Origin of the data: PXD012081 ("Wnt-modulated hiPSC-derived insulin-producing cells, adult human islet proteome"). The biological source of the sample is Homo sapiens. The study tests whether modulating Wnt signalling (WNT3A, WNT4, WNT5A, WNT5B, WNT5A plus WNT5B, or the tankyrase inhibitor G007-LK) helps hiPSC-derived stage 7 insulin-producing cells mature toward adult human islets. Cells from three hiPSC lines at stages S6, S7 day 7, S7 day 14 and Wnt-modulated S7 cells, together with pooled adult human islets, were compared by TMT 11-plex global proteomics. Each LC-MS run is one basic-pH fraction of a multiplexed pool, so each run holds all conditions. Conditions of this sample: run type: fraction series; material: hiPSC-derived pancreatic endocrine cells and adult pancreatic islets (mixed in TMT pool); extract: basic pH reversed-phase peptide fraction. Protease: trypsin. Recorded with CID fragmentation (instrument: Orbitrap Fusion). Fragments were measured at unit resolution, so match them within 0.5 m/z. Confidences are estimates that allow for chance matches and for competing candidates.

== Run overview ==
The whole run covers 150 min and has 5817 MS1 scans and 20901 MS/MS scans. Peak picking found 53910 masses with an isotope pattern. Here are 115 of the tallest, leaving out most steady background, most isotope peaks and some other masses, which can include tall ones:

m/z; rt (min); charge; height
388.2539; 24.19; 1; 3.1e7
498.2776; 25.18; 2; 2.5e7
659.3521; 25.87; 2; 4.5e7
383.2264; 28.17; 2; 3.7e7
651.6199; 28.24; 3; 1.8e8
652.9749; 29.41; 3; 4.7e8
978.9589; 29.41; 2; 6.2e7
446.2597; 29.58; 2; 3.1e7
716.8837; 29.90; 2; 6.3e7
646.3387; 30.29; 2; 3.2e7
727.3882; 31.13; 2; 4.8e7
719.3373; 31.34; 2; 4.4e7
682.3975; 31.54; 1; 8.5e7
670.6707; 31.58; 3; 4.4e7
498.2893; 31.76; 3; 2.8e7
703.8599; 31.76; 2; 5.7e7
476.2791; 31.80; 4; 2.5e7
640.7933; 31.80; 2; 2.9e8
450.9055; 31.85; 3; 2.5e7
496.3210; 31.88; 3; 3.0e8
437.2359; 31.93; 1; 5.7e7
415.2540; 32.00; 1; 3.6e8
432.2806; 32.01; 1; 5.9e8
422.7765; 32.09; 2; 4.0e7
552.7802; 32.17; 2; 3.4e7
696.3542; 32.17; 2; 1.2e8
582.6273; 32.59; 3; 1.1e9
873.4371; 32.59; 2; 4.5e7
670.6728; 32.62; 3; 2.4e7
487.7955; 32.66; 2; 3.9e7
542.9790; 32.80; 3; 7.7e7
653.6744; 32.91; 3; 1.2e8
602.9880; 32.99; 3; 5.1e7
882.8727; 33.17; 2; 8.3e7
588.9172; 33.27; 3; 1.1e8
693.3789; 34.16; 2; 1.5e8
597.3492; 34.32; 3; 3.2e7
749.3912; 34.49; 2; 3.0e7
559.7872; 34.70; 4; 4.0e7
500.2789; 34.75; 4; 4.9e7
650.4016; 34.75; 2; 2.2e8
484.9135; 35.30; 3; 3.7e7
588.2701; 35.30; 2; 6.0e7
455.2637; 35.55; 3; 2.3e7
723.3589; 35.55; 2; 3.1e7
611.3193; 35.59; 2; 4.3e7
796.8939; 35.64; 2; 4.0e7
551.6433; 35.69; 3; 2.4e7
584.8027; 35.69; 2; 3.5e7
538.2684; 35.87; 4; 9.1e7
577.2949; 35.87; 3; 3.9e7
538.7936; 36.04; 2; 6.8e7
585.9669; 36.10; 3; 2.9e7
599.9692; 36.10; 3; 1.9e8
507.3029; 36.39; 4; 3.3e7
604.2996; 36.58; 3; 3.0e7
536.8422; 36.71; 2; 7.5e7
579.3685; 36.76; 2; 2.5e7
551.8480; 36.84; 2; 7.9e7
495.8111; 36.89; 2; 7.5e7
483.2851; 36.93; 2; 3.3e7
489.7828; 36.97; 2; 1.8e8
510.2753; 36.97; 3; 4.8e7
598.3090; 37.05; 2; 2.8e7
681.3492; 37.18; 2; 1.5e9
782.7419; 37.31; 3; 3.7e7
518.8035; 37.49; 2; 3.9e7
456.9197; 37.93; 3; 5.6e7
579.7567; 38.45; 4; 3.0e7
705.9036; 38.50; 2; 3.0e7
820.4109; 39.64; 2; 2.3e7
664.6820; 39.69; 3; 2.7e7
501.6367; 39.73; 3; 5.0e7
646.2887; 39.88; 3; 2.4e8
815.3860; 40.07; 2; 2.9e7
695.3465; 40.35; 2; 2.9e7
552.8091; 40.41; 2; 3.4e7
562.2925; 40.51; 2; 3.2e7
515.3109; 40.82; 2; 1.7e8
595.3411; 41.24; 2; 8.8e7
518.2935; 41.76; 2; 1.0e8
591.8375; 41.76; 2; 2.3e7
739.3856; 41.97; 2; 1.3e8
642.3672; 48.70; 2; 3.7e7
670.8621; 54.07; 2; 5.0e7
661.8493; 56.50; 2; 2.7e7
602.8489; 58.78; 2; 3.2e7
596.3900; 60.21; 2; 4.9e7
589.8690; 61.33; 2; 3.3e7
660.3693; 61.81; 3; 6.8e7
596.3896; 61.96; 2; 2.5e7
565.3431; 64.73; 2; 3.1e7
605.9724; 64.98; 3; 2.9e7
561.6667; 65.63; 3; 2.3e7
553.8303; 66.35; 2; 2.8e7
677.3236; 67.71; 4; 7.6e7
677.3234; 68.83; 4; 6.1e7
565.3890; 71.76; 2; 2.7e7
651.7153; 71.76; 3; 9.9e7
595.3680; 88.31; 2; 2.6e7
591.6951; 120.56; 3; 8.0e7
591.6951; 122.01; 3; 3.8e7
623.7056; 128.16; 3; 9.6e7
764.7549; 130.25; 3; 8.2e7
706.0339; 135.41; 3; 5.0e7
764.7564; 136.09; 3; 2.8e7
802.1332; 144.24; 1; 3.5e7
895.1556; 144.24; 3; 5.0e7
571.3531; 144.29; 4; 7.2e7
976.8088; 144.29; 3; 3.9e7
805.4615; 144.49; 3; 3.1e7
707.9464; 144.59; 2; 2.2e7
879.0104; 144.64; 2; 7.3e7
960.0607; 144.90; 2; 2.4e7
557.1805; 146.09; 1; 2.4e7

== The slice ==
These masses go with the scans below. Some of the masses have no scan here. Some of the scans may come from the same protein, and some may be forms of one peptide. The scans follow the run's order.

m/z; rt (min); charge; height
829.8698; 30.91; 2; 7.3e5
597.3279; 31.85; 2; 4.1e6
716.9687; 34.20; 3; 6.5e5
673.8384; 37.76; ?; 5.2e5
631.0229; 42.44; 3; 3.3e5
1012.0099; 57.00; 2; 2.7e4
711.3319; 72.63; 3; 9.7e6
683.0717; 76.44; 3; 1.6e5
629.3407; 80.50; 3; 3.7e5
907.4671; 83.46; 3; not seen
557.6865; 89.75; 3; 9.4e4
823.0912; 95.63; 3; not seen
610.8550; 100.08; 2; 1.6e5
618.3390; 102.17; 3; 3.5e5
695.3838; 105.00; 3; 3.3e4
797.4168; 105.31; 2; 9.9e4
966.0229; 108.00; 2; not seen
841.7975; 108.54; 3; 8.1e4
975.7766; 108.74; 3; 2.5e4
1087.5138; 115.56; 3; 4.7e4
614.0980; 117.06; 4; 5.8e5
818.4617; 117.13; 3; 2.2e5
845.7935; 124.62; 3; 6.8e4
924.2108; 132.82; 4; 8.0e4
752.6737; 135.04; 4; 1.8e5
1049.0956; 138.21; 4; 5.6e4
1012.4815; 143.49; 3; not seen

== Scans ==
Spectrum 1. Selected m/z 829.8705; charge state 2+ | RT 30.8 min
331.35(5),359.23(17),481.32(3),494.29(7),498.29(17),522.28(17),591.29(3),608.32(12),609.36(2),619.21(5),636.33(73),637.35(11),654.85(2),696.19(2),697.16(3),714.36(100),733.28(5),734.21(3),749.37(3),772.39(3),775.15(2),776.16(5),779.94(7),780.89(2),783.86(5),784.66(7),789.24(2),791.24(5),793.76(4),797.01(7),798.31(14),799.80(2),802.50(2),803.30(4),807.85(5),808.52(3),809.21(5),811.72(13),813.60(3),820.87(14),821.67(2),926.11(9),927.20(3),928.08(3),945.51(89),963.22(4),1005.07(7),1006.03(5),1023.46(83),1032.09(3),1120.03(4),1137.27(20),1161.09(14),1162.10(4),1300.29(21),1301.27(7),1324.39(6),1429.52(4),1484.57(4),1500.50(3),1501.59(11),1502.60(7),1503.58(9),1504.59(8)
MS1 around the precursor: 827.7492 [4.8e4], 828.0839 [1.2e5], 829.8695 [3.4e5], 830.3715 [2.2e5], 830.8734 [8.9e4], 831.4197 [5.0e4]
Sequences that fit: {"[+229.1629]-EYNPPDSEYC[+57.0215]R": 0.99}
Source protein: Histone acetyltransferase KAT2A (KAT2A, Q92830)
Assigned peaks: a1+ = 331.35, b1+ = 359.23, y3-NH3+ = 481.32, a2+ = 494.29, y3+ = 498.29, b2+ = 522.28, a3+ = 608.32, b3-NH3+ = 619.21, b3+ = 636.33, b3+ iso1 = 637.35, y5-H2O+ = 696.19, y5+ = 714.36, b4+ = 733.28, b4+ iso1 = 734.21, a5+ = 802.50, precursor-H2O++ = 820.87, y7+ = 926.11, y7+ iso1 = 927.20, b6+ = 945.51, y8+ = 1023.46, y9+ = 1137.27, y10+ = 1300.29, y10+ iso1 = 1301.27, b10+ = 1484.57

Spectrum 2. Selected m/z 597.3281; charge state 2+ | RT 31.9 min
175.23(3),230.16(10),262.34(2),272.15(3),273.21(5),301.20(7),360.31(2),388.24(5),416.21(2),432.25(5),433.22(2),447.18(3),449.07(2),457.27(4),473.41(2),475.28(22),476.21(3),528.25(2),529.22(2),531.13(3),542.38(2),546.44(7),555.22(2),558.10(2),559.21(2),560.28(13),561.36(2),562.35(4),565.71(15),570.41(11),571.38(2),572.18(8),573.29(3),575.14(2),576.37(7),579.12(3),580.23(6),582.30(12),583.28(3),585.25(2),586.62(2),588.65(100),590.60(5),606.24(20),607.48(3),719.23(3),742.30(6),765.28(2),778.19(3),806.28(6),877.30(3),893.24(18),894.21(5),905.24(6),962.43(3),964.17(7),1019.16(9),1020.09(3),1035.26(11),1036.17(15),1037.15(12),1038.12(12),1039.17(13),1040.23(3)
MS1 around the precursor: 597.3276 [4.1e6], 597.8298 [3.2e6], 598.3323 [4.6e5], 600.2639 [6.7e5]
Sequences that fit: {"[+229.1629]-ASSIPGYNR": 0.99}
Source protein: Exportin-4 (XPO4, Q9C0E2)
Assigned peaks: y1+ = 175.23, a1+ = 273.21, b1+ = 301.20, b2+ = 388.24, b3-H2O+ = 457.27, b3+ = 475.28, b3+ iso1 = 476.21, a4+ = 560.28, b4-H2O+ = 570.41, b4-H2O+ iso1 = 571.38, precursor-H2O++ = 588.65, y5+ = 606.24, y6+ = 719.23, b6+ = 742.30, y7+ = 806.28, y8+ = 893.24, y8+ iso1 = 894.21

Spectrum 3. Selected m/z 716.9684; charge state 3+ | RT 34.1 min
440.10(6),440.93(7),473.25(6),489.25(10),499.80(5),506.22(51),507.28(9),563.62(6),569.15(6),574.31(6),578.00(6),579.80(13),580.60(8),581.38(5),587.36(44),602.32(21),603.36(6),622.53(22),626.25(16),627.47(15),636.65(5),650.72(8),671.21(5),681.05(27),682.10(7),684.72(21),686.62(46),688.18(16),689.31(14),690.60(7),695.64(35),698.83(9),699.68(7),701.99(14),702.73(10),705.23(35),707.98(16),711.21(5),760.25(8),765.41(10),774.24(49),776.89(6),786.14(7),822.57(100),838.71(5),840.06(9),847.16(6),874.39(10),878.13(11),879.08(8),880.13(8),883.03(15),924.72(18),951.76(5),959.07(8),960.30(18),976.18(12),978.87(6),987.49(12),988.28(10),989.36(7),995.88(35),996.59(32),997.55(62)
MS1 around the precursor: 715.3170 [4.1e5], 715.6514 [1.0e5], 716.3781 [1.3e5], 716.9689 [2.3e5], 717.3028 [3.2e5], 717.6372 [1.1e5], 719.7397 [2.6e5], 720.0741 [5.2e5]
Sequences that fit: unknown

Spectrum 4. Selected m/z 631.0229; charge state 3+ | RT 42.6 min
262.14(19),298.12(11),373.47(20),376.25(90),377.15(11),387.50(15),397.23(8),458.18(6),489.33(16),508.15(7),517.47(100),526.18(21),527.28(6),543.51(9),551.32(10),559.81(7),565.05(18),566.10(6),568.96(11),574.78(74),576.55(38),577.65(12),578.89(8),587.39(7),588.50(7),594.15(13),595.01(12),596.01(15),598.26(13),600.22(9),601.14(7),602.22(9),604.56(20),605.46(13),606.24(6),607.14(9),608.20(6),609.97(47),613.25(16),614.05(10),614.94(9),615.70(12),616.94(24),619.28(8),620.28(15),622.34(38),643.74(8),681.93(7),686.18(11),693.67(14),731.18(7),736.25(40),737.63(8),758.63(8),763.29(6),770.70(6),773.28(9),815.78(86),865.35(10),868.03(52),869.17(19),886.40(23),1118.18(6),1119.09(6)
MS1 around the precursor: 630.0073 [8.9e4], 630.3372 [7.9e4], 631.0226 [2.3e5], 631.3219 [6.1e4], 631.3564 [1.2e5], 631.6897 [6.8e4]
Sequences that fit: {"[+229.1629]-K[+229.1629]SVPSETVVEDSR": 0.95}
Source protein: Microtubule-associated protein 2 (MAP2, P11137)
Assigned peaks: y2+ = 262.14, b3++ = 387.50, y10++ = 559.81, b1+ = 587.39, b9++ = 693.67, b11++ = 815.78

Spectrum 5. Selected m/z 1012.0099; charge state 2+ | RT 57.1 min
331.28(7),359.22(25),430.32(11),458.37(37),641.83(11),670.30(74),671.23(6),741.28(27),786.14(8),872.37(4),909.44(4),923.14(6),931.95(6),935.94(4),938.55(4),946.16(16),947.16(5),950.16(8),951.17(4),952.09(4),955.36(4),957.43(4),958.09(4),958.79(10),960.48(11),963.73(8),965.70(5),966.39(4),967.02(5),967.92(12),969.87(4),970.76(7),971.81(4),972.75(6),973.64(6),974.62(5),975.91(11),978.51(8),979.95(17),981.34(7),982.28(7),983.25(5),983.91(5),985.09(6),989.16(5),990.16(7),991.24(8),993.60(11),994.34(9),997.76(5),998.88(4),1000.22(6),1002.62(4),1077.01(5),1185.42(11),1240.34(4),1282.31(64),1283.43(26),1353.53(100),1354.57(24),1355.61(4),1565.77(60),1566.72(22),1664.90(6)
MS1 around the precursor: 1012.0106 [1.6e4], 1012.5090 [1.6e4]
Sequences that fit: {"[+229.1629]-EVPDAPPAAC[+57.0215]PEVSQAR": 0.99}
Source protein: NAC-alpha domain-containing protein 1 (NACAD, O15069)
Assigned peaks: a1+ = 331.28, b1+ = 359.22, a2+ = 430.32, b2+ = 458.37, y12++ = 641.83, b4+ = 670.30, b5+ = 741.28, y7+ = 786.14, y8+ = 946.16, y8+ iso1 = 947.16, a8+ = 978.51, y9-NH3+ = 1000.22, y11+ = 1185.42, y12+ = 1282.31, y12+ iso1 = 1283.43, y13+ = 1353.53, y13+ iso1 = 1354.57, y15+ = 1565.77, y15+ iso1 = 1566.72

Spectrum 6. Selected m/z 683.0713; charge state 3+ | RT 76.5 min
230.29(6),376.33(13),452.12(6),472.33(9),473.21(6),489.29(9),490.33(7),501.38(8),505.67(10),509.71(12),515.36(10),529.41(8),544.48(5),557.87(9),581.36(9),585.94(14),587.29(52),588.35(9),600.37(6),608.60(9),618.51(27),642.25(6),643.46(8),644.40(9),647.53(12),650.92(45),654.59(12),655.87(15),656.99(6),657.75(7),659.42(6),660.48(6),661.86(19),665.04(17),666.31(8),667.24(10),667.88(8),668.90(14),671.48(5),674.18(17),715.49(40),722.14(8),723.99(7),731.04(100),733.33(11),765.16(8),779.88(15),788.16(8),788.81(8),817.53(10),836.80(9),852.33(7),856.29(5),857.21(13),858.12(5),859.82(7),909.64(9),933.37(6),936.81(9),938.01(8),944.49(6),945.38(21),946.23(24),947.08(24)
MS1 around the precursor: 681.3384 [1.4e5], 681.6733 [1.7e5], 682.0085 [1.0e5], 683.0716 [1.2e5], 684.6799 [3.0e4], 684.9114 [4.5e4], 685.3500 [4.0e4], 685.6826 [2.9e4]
Sequences that fit: {"[+229.1629]-NQDGK[+229.1629]ITVDELK[+229.1629]": 0.99}
Source protein: Peptidyl-prolyl cis-trans isomerase FKBP10 (FKBP10, Q96AY3)
Assigned peaks: y1+ = 376.33, b2+ = 472.33, y2+ = 489.29, b5++ = 501.38, b6++ = 557.87, b3+ = 587.29, b3+ iso1 = 588.35, y3-H2O+ = 600.37, b7++ = 608.60, y3+ = 618.51, b4+ = 644.40, b9++ = 715.49, y9++ = 731.04, y4+ = 733.33, y10++ = 788.81, b11++ = 836.80

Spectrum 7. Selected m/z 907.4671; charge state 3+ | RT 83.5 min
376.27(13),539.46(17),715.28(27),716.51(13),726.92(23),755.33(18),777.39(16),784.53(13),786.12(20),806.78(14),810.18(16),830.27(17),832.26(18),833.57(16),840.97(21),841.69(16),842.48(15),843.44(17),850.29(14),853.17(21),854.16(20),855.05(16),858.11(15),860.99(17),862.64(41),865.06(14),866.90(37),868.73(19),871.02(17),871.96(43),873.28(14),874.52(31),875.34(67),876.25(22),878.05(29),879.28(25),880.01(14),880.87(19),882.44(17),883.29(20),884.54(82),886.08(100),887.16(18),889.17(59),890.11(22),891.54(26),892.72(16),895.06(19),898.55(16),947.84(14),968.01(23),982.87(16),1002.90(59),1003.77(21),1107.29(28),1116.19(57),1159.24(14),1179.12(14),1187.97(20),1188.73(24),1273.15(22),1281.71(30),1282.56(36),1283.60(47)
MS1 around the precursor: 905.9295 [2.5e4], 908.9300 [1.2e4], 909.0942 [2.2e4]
Sequences that fit: {"[+229.1629]-DGSPEAPASPEREEVALSEYK[+229.1629] isolated at M+1": 0.99}
Source protein: Microtubule-associated protein 2 (MAP2, P11137)
Assigned peaks: y1+ = 376.27, y2+ = 539.46, b5+ = 715.28, y10++ = 726.92, y4+ = 755.33, b14++ = 841.69, b7+ or y13++ = 883.29, b17++ = 982.87, y16++ = 1002.90, y18++ = 1116.19, y20++ = 1187.97

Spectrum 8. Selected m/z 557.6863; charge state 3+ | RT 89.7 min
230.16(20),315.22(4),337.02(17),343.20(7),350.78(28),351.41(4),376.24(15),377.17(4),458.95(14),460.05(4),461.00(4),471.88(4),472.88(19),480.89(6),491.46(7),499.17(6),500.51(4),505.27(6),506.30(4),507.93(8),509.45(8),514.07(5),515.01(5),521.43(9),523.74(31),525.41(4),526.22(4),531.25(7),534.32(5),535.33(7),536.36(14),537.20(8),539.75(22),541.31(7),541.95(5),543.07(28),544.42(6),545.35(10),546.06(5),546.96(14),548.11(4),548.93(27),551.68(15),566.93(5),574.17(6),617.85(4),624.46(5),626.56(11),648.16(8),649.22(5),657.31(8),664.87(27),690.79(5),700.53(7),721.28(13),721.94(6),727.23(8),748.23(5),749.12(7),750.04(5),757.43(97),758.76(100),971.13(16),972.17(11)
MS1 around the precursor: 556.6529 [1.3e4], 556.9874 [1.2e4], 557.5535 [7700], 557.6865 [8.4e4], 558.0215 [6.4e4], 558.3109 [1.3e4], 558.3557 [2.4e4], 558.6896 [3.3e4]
Sequences that fit: {"[+229.1629]-LK[+229.1629]PFTSYK[+229.1629]": 0.99}
Source protein: Protein sidekick-2 (SDK2, Q58EX2)
Assigned peaks: a1+ = 315.22, b1+ = 343.20, b2++ = 350.78, y1+ = 376.24, y1+ iso1 = 377.17, b4++ = 472.88, y2-H2O+ = 521.43, b5++ = 523.74, b6++ = 566.93, y3+ = 626.56, y7++ = 664.87, b2+ = 700.53

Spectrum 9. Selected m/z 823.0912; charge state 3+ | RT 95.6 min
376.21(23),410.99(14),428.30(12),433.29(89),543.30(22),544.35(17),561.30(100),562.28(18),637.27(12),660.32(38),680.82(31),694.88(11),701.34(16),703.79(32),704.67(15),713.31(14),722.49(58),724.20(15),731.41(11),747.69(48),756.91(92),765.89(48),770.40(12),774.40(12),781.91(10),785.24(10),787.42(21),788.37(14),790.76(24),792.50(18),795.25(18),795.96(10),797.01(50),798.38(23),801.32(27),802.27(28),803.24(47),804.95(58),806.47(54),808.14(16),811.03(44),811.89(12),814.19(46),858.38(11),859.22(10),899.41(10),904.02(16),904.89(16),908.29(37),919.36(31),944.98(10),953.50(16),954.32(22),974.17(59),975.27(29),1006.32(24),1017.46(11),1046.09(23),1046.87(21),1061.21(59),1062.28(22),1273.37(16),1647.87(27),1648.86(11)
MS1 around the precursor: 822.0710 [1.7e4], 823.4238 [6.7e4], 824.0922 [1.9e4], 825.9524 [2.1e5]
Sequences that fit: {"[+229.1629]-VVDGTLC[+57.0215]SPDSTSVC[+57.0215]VQGK[+229.1629]": 0.99}
Source protein: A disintegrin and metalloproteinase with thrombospondin motifs 15 (ADAMTS15, Q8TE58)
Assigned peaks: y1+ = 376.21, b2+ = 428.30, y2+ = 433.29, b3+ or y3-H2O+ = 543.30, y3+ = 561.30, y3+ iso1 = 562.28, b10++ = 637.27, y4+ = 660.32, b11++ = 680.82, y11-H2O++ = 694.88, b5+ = 701.34, y11++ = 703.79, b12-H2O++ = 722.49, b12++ = 731.41, y12++ = 747.69, b13-H2O++ = 765.89, y5-H2O+ = 802.27, b6+ = 814.19, y6+ = 919.36, b16-H2O++ = 944.98, b7+ = 974.17, b7+ iso1 = 975.27, y7+ = 1006.32, b10+ = 1273.37

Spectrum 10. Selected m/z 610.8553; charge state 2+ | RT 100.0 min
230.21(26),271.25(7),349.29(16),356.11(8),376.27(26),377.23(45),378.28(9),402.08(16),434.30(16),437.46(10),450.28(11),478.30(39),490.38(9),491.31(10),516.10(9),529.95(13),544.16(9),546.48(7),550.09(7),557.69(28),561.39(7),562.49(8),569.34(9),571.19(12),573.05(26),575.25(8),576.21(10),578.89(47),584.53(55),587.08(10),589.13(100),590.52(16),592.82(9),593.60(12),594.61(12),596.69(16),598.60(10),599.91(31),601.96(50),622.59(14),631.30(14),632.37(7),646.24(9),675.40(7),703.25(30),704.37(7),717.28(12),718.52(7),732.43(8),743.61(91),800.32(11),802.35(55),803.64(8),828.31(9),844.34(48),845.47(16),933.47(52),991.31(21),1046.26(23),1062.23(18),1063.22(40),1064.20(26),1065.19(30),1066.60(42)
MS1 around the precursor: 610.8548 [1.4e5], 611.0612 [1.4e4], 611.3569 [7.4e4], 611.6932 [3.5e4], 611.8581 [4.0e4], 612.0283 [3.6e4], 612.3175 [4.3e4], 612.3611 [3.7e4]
Sequences that fit: {"[+229.1629]-FTPGAVMLR": 0.99}
Source protein: Zinc finger CCCH domain-containing protein 13 (ZC3H13, Q5T200)
Assigned peaks: y2-NH3+ = 271.25, a1+ = 349.29, b1+ = 377.23, b1+ iso1 = 378.28, y3-NH3+ = 402.08, a2+ = 450.28, b2+ = 478.30, b3+ = 575.25, y5+ = 589.13, precursor-H2O++ = 601.96, y6+ = 646.24, a5+ = 675.40, b5+ = 703.25, b5+ iso1 = 704.37, y7+ = 743.61, b6+ = 802.35, y8+ = 844.34, y8+ iso1 = 845.47, b7+ = 933.47

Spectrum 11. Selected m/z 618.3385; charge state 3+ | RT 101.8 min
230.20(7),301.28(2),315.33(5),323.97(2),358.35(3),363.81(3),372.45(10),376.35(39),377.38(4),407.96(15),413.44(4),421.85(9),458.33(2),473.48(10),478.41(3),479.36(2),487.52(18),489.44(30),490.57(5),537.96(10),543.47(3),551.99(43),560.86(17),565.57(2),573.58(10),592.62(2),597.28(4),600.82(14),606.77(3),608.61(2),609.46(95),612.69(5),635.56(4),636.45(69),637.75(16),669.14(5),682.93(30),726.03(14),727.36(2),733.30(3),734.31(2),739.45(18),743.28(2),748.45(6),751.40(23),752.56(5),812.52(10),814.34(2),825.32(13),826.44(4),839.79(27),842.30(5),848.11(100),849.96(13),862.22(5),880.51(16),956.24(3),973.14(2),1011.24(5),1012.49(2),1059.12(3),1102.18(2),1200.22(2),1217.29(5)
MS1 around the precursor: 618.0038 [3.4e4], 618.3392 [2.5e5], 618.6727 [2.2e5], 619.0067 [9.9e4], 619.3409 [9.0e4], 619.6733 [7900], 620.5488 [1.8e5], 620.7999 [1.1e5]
Sequences that fit: {"[+229.1629]-NRENVMEDFLK[+229.1629]": 0.99}
Source protein: 6-phosphofructo-2-kinase/fructose-2,6-bisphosphatase 2 (PFKFB2, O60825)
Assigned peaks: b3++ = 315.33, y1-H2O+ = 358.35, b4++ = 372.45, y1+ = 376.35, y1+ iso1 = 377.38, b5++ = 421.85, b6++ = 487.52, y2+ = 489.44, y2+ iso1 = 490.57, b7++ = 551.99, b8++ = 609.46, y3+ = 636.45, b9++ = 682.93, b10++ = 739.45, b4+ = 743.28, y4+ = 751.40, y4+ iso1 = 752.56, b5+ = 842.30, y5+ = 880.51

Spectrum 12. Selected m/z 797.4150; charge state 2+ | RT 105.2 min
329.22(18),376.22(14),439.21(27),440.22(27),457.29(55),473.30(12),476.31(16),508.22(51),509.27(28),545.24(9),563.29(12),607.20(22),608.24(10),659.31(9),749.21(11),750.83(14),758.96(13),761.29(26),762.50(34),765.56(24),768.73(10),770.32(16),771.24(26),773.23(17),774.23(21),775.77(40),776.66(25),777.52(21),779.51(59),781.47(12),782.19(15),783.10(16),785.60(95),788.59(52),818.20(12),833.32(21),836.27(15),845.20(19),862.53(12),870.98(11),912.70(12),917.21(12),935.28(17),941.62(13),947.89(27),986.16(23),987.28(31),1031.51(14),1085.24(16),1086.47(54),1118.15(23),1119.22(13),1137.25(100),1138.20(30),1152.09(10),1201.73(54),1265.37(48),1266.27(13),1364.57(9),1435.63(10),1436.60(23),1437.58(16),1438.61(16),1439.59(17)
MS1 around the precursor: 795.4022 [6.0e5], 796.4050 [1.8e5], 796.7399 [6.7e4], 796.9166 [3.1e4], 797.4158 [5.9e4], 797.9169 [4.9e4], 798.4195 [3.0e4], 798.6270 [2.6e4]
Sequences that fit: {"[+229.1629]-VFSWSVSDQPGR": 0.99}
Source protein: WD repeat and FYVE domain-containing protein 3 (WDFY3, Q8IZQ1)
Assigned peaks: b1+ or y3+ = 329.22, y4+ = 457.29, b2+ = 476.31, b3-H2O+ = 545.24, b3+ = 563.29, y6+ = 659.31, b4+ = 749.21, precursor-H2O++ = 788.59, b5-H2O+ = 818.20, b5+ = 836.27, y8+ = 845.20, b6-H2O+ = 917.21, b6+ = 935.28, y9+ = 1031.51, y10+ = 1118.15, y10+ iso1 = 1119.22, b8+ = 1137.25, b8+ iso1 = 1138.20, y11+ = 1265.37, y11+ iso1 = 1266.27

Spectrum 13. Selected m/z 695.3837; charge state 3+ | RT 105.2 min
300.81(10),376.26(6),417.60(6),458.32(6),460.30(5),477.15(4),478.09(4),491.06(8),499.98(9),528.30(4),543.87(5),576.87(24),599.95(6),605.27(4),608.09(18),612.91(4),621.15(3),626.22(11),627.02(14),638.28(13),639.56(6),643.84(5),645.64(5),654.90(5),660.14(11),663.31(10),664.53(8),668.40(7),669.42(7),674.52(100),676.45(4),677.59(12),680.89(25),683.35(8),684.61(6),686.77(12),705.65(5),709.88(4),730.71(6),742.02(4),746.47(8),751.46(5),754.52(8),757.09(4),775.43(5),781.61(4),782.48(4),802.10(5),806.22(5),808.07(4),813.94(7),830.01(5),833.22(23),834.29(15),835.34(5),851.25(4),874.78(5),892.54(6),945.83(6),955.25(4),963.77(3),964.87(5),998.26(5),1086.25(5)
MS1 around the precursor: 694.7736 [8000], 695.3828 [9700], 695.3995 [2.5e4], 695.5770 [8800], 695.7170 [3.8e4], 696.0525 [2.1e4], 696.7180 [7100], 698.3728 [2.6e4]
Sequences that fit: {"[+229.1629]-RVDVPTTPGVPMTSLER": 0.95}
Source protein: Semaphorin-6D (SEMA6D, Q8NFY4)
Assigned peaks: b3++ = 300.81, b7++ = 499.98, y10++ = 543.87, b9++ = 576.87, y5+ = 605.27, b10++ = 626.22, b11++ = 674.52, y7+ = 833.22, y7+ iso1 = 834.29

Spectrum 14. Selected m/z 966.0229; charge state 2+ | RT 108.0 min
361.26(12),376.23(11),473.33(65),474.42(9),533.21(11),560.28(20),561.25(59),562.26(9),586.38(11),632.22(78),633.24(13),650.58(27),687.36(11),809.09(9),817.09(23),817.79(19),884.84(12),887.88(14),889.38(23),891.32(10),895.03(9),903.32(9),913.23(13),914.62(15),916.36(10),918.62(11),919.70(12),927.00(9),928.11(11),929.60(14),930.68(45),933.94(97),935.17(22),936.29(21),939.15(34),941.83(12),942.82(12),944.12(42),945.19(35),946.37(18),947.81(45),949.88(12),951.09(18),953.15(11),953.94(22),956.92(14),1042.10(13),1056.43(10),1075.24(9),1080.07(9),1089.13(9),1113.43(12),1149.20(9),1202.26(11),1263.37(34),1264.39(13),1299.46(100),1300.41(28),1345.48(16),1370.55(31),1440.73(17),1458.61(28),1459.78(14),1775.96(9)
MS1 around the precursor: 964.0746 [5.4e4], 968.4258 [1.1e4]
Sequences that fit: {"[+229.1629]-MAEAPPSEAMTLPK[+229.1629]": 0.99}
Source protein: Microtubule-associated protein 2 (MAP2, P11137)
Assigned peaks: b1+ = 361.26, y1+ = 376.23, y2+ = 473.33, y2+ iso1 = 474.42, a3+ = 533.21, b3+ = 561.25, b3+ iso1 = 562.26, y3+ = 586.38, b4+ = 632.22, b4+ iso1 = 633.24, y10++ = 650.58, y4+ = 687.36, y6+ = 889.38, b7+ = 913.23, precursor-H2O++ = 956.92, b9+ = 1113.43, y10+ = 1299.46, y10+ iso1 = 1300.41, b11+ = 1345.48, y11+ = 1370.55, b12-H2O+ = 1440.73, b12+ = 1458.61, b12+ iso1 = 1459.78

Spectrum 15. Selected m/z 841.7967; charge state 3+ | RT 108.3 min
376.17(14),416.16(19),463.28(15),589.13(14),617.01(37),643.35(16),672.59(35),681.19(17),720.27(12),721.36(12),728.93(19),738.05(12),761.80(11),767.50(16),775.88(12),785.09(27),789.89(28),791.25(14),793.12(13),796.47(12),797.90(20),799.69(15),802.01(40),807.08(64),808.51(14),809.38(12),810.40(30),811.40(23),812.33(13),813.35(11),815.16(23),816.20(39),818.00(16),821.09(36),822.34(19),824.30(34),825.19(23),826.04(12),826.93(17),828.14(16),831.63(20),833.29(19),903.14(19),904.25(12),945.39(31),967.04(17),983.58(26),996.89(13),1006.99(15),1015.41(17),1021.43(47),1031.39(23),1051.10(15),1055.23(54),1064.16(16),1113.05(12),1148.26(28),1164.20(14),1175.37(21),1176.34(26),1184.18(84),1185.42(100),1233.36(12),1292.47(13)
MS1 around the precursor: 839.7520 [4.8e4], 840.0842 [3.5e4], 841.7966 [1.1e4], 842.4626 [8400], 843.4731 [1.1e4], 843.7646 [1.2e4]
Sequences that fit: {"[+229.1629]-ADVQMEFIQGPK[+229.1629]EESK[+229.1629]": 0.99}
Source protein: Microtubule-associated protein 2 (MAP2, P11137)
Assigned peaks: y1+ = 376.17, b2+ = 416.16, y2+ = 463.28, y7++ = 617.01, b4+ = 643.35, y8++ = 681.19, b14++ = 1031.39

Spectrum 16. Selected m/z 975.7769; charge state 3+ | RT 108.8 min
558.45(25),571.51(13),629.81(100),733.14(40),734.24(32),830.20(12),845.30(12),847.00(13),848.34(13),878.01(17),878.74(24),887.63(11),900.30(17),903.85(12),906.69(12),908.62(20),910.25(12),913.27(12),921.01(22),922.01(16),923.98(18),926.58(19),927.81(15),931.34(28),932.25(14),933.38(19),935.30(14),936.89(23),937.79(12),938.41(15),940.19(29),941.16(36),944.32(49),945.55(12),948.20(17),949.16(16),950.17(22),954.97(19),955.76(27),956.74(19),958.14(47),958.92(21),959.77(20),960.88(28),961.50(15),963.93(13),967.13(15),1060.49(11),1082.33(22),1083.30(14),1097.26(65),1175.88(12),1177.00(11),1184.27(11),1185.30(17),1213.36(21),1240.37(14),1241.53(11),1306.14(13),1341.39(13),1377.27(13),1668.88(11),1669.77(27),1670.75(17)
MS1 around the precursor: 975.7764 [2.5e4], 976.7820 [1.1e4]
Sequences that fit: {"[+229.1629]-GRDGFPGPEDFGPEENFDASEEAAR": 0.90}
Source protein: pre-mRNA 3' end processing protein WDR33 (WDR33, Q9C0J8)
Assigned peaks: b3+ = 558.45, y13++ or y7+ = 733.14, y8+ = 848.34, y20++ = 1082.33, b18++ = 1097.26, y15+ = 1668.88, b14-H2O+ = 1669.77, b14-H2O+ iso1 = 1670.75

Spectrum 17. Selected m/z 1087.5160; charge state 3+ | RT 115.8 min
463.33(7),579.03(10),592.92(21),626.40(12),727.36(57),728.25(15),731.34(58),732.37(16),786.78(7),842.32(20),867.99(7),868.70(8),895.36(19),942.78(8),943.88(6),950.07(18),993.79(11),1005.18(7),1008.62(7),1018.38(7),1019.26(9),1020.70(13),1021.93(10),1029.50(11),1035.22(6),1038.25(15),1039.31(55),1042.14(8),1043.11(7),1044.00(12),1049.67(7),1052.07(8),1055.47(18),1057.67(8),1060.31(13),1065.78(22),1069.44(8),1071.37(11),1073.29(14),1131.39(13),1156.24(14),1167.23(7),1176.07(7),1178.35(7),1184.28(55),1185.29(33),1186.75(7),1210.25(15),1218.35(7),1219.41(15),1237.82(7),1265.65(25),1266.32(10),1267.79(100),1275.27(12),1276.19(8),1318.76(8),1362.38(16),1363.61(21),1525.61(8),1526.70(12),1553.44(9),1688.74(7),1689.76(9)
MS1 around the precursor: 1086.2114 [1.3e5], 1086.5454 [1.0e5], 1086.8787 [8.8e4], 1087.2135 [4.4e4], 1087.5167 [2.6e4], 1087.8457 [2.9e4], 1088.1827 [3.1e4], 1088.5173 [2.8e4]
Sequences that fit: {"[+229.1629]-TREDGPWIPYQYYSGSC[+57.0215]EN[+0.9840]TYSK[+229.1629]": 0.99}
Source protein: Laminin subunit gamma-1 (LAMC1, P11047)
Assigned peaks: y2+ = 463.33, b8++ = 592.92, y3+ = 626.40, y4+ = 727.36, y4+ iso1 = 728.25, b4+ = 731.34, b4+ iso1 = 732.37, b11++ = 786.78, y5+ = 842.32, b12++ = 868.70, b13++ = 950.07, b14++ = 993.79, y15++ = 1039.31, b16++ = 1065.78, b7+ = 1071.37, y7+ = 1131.39, b8+ = 1184.28, b8+ iso1 = 1185.29, b18++ = 1210.25, y8+ = 1218.35, y19++ = 1265.65, b19++ = 1267.79, y9+ = 1275.27, y9+ iso1 = 1276.19, y10+ = 1362.38, y11+ = 1525.61, y12+ = 1688.74, y12+ iso1 = 1689.76

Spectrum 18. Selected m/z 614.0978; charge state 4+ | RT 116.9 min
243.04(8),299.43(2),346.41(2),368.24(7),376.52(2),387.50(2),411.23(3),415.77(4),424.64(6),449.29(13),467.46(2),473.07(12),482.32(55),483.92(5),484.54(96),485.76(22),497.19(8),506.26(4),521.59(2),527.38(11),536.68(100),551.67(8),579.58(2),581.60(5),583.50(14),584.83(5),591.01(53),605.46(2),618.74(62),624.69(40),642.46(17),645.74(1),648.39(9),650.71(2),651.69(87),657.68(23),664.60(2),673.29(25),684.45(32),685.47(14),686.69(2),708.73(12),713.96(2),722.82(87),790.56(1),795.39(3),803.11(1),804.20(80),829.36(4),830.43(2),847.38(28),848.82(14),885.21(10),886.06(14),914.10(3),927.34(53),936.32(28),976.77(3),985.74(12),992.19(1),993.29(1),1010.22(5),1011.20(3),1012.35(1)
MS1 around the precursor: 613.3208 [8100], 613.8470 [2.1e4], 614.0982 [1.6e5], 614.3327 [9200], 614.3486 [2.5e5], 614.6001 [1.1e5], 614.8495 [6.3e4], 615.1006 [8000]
Sequences that fit: {"[+229.1629]-K[+229.1629]RGWDENVYYTVPLVR": 0.99}
Source protein: Protein NipSnap homolog 1 (NIPSNAP1, Q9BPW8)
Assigned peaks: y3+ = 387.50, b8+++ = 482.32, y4+ = 484.54, b9+++ = 536.68, b5++ = 551.67, y5+ = 583.50, b10+++ = 591.01, b11+++ = 624.69, b12+++ = 657.68, b7++ = 673.29, y6+ = 684.45, y6+ iso1 = 685.47, b8++ = 722.82, b9++ = 804.20, b11++ = 936.32, b12-H2O++ = 976.77, b12++ = 985.74

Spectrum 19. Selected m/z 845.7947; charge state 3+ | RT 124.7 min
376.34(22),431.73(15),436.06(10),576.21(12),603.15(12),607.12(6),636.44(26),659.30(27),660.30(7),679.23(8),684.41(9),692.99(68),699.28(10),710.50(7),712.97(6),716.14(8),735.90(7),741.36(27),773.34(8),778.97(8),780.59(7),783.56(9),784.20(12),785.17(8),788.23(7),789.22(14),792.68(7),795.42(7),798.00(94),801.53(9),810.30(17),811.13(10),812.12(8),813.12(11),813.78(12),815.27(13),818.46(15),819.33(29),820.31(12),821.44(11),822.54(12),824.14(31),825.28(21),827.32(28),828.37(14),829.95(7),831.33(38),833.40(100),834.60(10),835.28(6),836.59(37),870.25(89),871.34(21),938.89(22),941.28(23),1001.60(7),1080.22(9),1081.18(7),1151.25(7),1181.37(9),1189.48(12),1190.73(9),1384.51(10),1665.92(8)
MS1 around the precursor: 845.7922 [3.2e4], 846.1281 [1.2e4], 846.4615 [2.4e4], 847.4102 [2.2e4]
Sequences that fit: {"[+229.1629]-C[+57.0215]K[+229.1629]DGFFGNPLAPNPADK[+229.1629]": 0.99}
Source protein: Laminin subunit gamma-1 (LAMC1, P11047)
Assigned peaks: y1+ = 376.34, b3++ = 431.73, y9++ = 576.21, b6++ = 607.12, y4+ = 659.30, y4+ iso1 = 660.30, b8++ = 692.99, y16+++ = 716.14, y12++ = 735.90, b9++ = 741.36, y5+ = 773.34, b10++ = 798.00, b11++ = 833.40, y6+ = 870.25, y6+ iso1 = 871.34, b13++ = 938.89, y7+ = 941.28, b8+ = 1384.51, b11+ = 1665.92

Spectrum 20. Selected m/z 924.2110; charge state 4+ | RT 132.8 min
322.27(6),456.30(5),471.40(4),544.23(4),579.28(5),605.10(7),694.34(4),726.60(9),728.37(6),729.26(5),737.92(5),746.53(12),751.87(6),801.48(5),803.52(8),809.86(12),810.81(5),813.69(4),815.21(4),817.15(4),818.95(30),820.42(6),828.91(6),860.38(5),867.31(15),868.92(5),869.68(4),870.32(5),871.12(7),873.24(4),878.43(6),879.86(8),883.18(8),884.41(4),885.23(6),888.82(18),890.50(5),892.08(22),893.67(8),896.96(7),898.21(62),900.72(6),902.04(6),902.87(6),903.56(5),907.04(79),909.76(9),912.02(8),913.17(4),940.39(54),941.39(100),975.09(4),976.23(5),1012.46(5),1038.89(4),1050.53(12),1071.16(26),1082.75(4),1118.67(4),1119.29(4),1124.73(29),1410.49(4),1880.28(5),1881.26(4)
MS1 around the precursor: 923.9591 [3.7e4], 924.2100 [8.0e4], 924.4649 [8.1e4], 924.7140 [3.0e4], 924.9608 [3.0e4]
Sequences that fit: {"[+229.1629]-QLPEEDLREAPEEDPRLPDNFRPPGEDFR isolated at M+1": 0.90}
Source protein: RNA-binding protein 12B (RBM12B, Q8IXT5)
Assigned peaks: y2+ = 322.27, b2+ = 471.40, b12++ = 818.95, b13++ = 883.18, y15-H2O++ = 898.21, y15++ = 907.04, b6+ or b14++ = 941.39

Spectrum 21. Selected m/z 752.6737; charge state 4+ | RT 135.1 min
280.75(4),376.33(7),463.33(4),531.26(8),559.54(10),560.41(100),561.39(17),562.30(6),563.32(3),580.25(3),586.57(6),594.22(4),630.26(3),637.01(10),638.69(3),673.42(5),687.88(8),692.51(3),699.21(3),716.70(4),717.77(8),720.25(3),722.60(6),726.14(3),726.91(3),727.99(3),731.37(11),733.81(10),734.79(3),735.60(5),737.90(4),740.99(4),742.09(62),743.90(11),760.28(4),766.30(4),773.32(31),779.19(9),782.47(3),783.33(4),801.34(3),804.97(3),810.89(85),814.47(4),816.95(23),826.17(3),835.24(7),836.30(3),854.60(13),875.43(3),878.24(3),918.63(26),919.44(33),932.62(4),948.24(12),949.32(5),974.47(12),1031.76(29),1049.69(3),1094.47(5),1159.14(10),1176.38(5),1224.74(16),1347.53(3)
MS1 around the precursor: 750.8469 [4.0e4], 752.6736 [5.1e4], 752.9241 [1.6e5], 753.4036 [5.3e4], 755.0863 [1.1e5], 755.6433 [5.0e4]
Sequences that fit: {"[+229.1629]-EAVQK[+229.1629]EEPIPQEPQWSLPSK[+229.1629]": 0.99}
Source protein: MAP7 domain-containing protein 1 (MAP7D1, Q3KQU3)
Assigned peaks: y3++ = 280.75, y1+ = 376.33, y2+ = 463.33, y3+ = 560.41, y3+ iso1 = 561.39, b7++ = 637.01, y4+ = 673.42, b9++ = 742.09, y12-H2O++ = 810.89, b11++ = 854.60, b12++ = 919.44, b14++ = 1031.76, b16-H2O++ = 1159.14, y16++ = 1176.38, b17++ = 1224.74

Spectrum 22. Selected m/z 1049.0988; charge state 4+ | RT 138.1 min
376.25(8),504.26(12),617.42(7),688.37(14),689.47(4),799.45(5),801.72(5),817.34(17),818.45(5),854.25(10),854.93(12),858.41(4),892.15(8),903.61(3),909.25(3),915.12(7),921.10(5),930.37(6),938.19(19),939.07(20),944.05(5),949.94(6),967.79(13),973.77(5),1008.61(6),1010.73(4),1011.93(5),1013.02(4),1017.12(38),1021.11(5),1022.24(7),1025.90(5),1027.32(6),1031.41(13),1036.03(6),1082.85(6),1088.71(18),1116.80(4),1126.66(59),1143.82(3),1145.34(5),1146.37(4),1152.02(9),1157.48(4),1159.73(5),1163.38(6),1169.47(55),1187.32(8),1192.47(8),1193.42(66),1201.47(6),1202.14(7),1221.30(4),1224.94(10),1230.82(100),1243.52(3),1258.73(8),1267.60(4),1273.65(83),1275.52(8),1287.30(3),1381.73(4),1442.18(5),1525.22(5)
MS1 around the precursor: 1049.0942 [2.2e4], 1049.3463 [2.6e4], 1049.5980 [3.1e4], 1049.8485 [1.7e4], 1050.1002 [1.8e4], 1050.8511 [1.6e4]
Sequences that fit: {"[+229.1629]-K[+229.1629]K[+229.1629]PTPIQLNPAPDGSAVNGTSSAETNLEALQK[+229.1629]": 0.99}
Source protein: Dual specificity mitogen-activated protein kinase kinase 1 (MAP2K1, Q02750)
Assigned peaks: y1+ = 376.25, y2+ = 504.26, y3+ = 617.42, y4+ = 688.37, y4+ iso1 = 689.47, y5-H2O+ = 799.45, y5+ = 817.34, y5+ iso1 = 818.45, b9++ = 854.93, b20+++ = 892.15, y6+ = 930.37, b11++ = 939.07, b24+++ = 1017.12, b26+++ = 1088.71, b15++ = 1116.80, b27+++ = 1126.66, b16++ = 1152.02, y21++ = 1159.73, b28+++ = 1169.47, b29+++ or b17-NH3++ = 1193.42, b30-H2O+++ or b30-NH3+++ = 1224.94, b30+++ = 1230.82, y23++ = 1243.52, b18++ = 1258.73, b31+++ = 1273.65, b19++ = 1287.30

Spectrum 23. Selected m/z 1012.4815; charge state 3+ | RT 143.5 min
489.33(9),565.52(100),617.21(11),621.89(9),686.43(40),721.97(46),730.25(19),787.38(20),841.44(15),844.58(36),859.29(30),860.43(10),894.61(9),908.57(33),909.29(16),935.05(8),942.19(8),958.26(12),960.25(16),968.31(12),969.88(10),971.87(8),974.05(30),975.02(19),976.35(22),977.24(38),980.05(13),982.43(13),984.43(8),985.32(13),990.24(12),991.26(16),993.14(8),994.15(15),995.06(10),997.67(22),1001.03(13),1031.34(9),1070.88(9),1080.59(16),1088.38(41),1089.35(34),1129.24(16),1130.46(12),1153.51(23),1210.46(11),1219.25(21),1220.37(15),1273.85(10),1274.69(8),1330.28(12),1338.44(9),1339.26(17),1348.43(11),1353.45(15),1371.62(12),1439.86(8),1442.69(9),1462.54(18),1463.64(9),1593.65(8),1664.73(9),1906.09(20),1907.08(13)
Sequences that fit: {"[+229.1629]-ELRETVGDLEAMNEMNDELQENAR": 0.99}
Source protein: Dynactin subunit 1 (DCTN1, Q14203)
Assigned peaks: b8++ = 565.52, y5+ = 617.21, b9++ = 621.89, b10++ = 686.43, b11++ = 721.97, y6+ = 730.25, b12++ = 787.38, b5-NH3+ or y7-H2O+ = 841.44, b13++ = 844.58, y7+ = 859.29, y7+ iso1 = 860.43, b14++ = 908.57, b15++ = 974.05, y9+ = 1088.38, b18++ = 1153.51, b19++ = 1210.46, b21++ = 1338.44, y23++ = 1339.26, y11+ = 1348.43, b10+ = 1371.62, b11+ = 1442.69, y12+ = 1462.54, y12+ iso1 = 1463.64, y13+ = 1593.65, y14+ = 1664.73

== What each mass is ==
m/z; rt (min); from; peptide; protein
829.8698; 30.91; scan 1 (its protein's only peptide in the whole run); [+229.1629]-EYNPPDSEYC[+57.0215]R; KAT2A (rests on one peptide)
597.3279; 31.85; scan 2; [+229.1629]-ASSIPGYNR; XPO4
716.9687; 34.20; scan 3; unassigned; -
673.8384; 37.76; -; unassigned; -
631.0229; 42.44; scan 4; [+229.1629]-K[+229.1629]SVPSETVVEDSR; MAP2
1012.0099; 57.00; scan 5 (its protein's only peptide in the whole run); [+229.1629]-EVPDAPPAAC[+57.0215]PEVSQAR; NACAD (rests on one peptide)
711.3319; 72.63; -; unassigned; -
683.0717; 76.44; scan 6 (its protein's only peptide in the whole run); [+229.1629]-NQDGK[+229.1629]ITVDELK[+229.1629]; FKBP10 (rests on one peptide)
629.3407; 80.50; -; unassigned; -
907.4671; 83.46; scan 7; [+229.1629]-DGSPEAPASPEREEVALSEYK[+229.1629] isolated at M+1; MAP2
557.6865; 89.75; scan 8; [+229.1629]-LK[+229.1629]PFTSYK[+229.1629]; SDK2
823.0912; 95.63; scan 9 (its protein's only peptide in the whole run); [+229.1629]-VVDGTLC[+57.0215]SPDSTSVC[+57.0215]VQGK[+229.1629]; ADAMTS15 (rests on one peptide)
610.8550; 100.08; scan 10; [+229.1629]-FTPGAVMLR; ZC3H13
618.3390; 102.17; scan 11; [+229.1629]-NRENVMEDFLK[+229.1629]; PFKFB2
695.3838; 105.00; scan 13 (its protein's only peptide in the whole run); [+229.1629]-RVDVPTTPGVPMTSLER; SEMA6D (rests on one peptide)
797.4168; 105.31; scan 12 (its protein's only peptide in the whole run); [+229.1629]-VFSWSVSDQPGR; WDFY3 (rests on one peptide)
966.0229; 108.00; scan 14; [+229.1629]-MAEAPPSEAMTLPK[+229.1629]; MAP2
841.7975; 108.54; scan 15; [+229.1629]-ADVQMEFIQGPK[+229.1629]EESK[+229.1629]; MAP2
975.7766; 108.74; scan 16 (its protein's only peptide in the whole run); [+229.1629]-GRDGFPGPEDFGPEENFDASEEAAR; WDR33 (rests on one peptide)
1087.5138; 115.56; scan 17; [+229.1629]-TREDGPWIPYQYYSGSC[+57.0215]EN[+0.9840]TYSK[+229.1629]; LAMC1
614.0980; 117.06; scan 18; [+229.1629]-K[+229.1629]RGWDENVYYTVPLVR; NIPSNAP1
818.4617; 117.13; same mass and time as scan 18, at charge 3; [+229.1629]-K[+229.1629]RGWDENVYYTVPLVR; NIPSNAP1
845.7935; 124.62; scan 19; [+229.1629]-C[+57.0215]K[+229.1629]DGFFGNPLAPNPADK[+229.1629]; LAMC1
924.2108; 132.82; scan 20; [+229.1629]-QLPEEDLREAPEEDPRLPDNFRPPGEDFR isolated at M+1; RBM12B
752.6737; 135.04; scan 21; [+229.1629]-EAVQK[+229.1629]EEPIPQEPQWSLPSK[+229.1629]; MAP7D1
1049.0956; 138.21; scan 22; [+229.1629]-K[+229.1629]K[+229.1629]PTPIQLNPAPDGSAVNGTSSAETNLEALQK[+229.1629]; MAP2K1
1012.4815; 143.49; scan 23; [+229.1629]-ELRETVGDLEAMNEMNDELQENAR; DCTN1

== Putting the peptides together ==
- Scans 4, 7, 14 and 15: 4 peptides of Microtubule-associated protein 2 (MAP2, P11137). These scans cover residues 379-392, 832-844, 1190-1205 and 1345-1365 of its 1827 residues.
- Scans 17 and 19: 2 peptides of Laminin subunit gamma-1 (LAMC1, P11047). These scans cover residues 166-188 and 864-880 of its 1609 residues.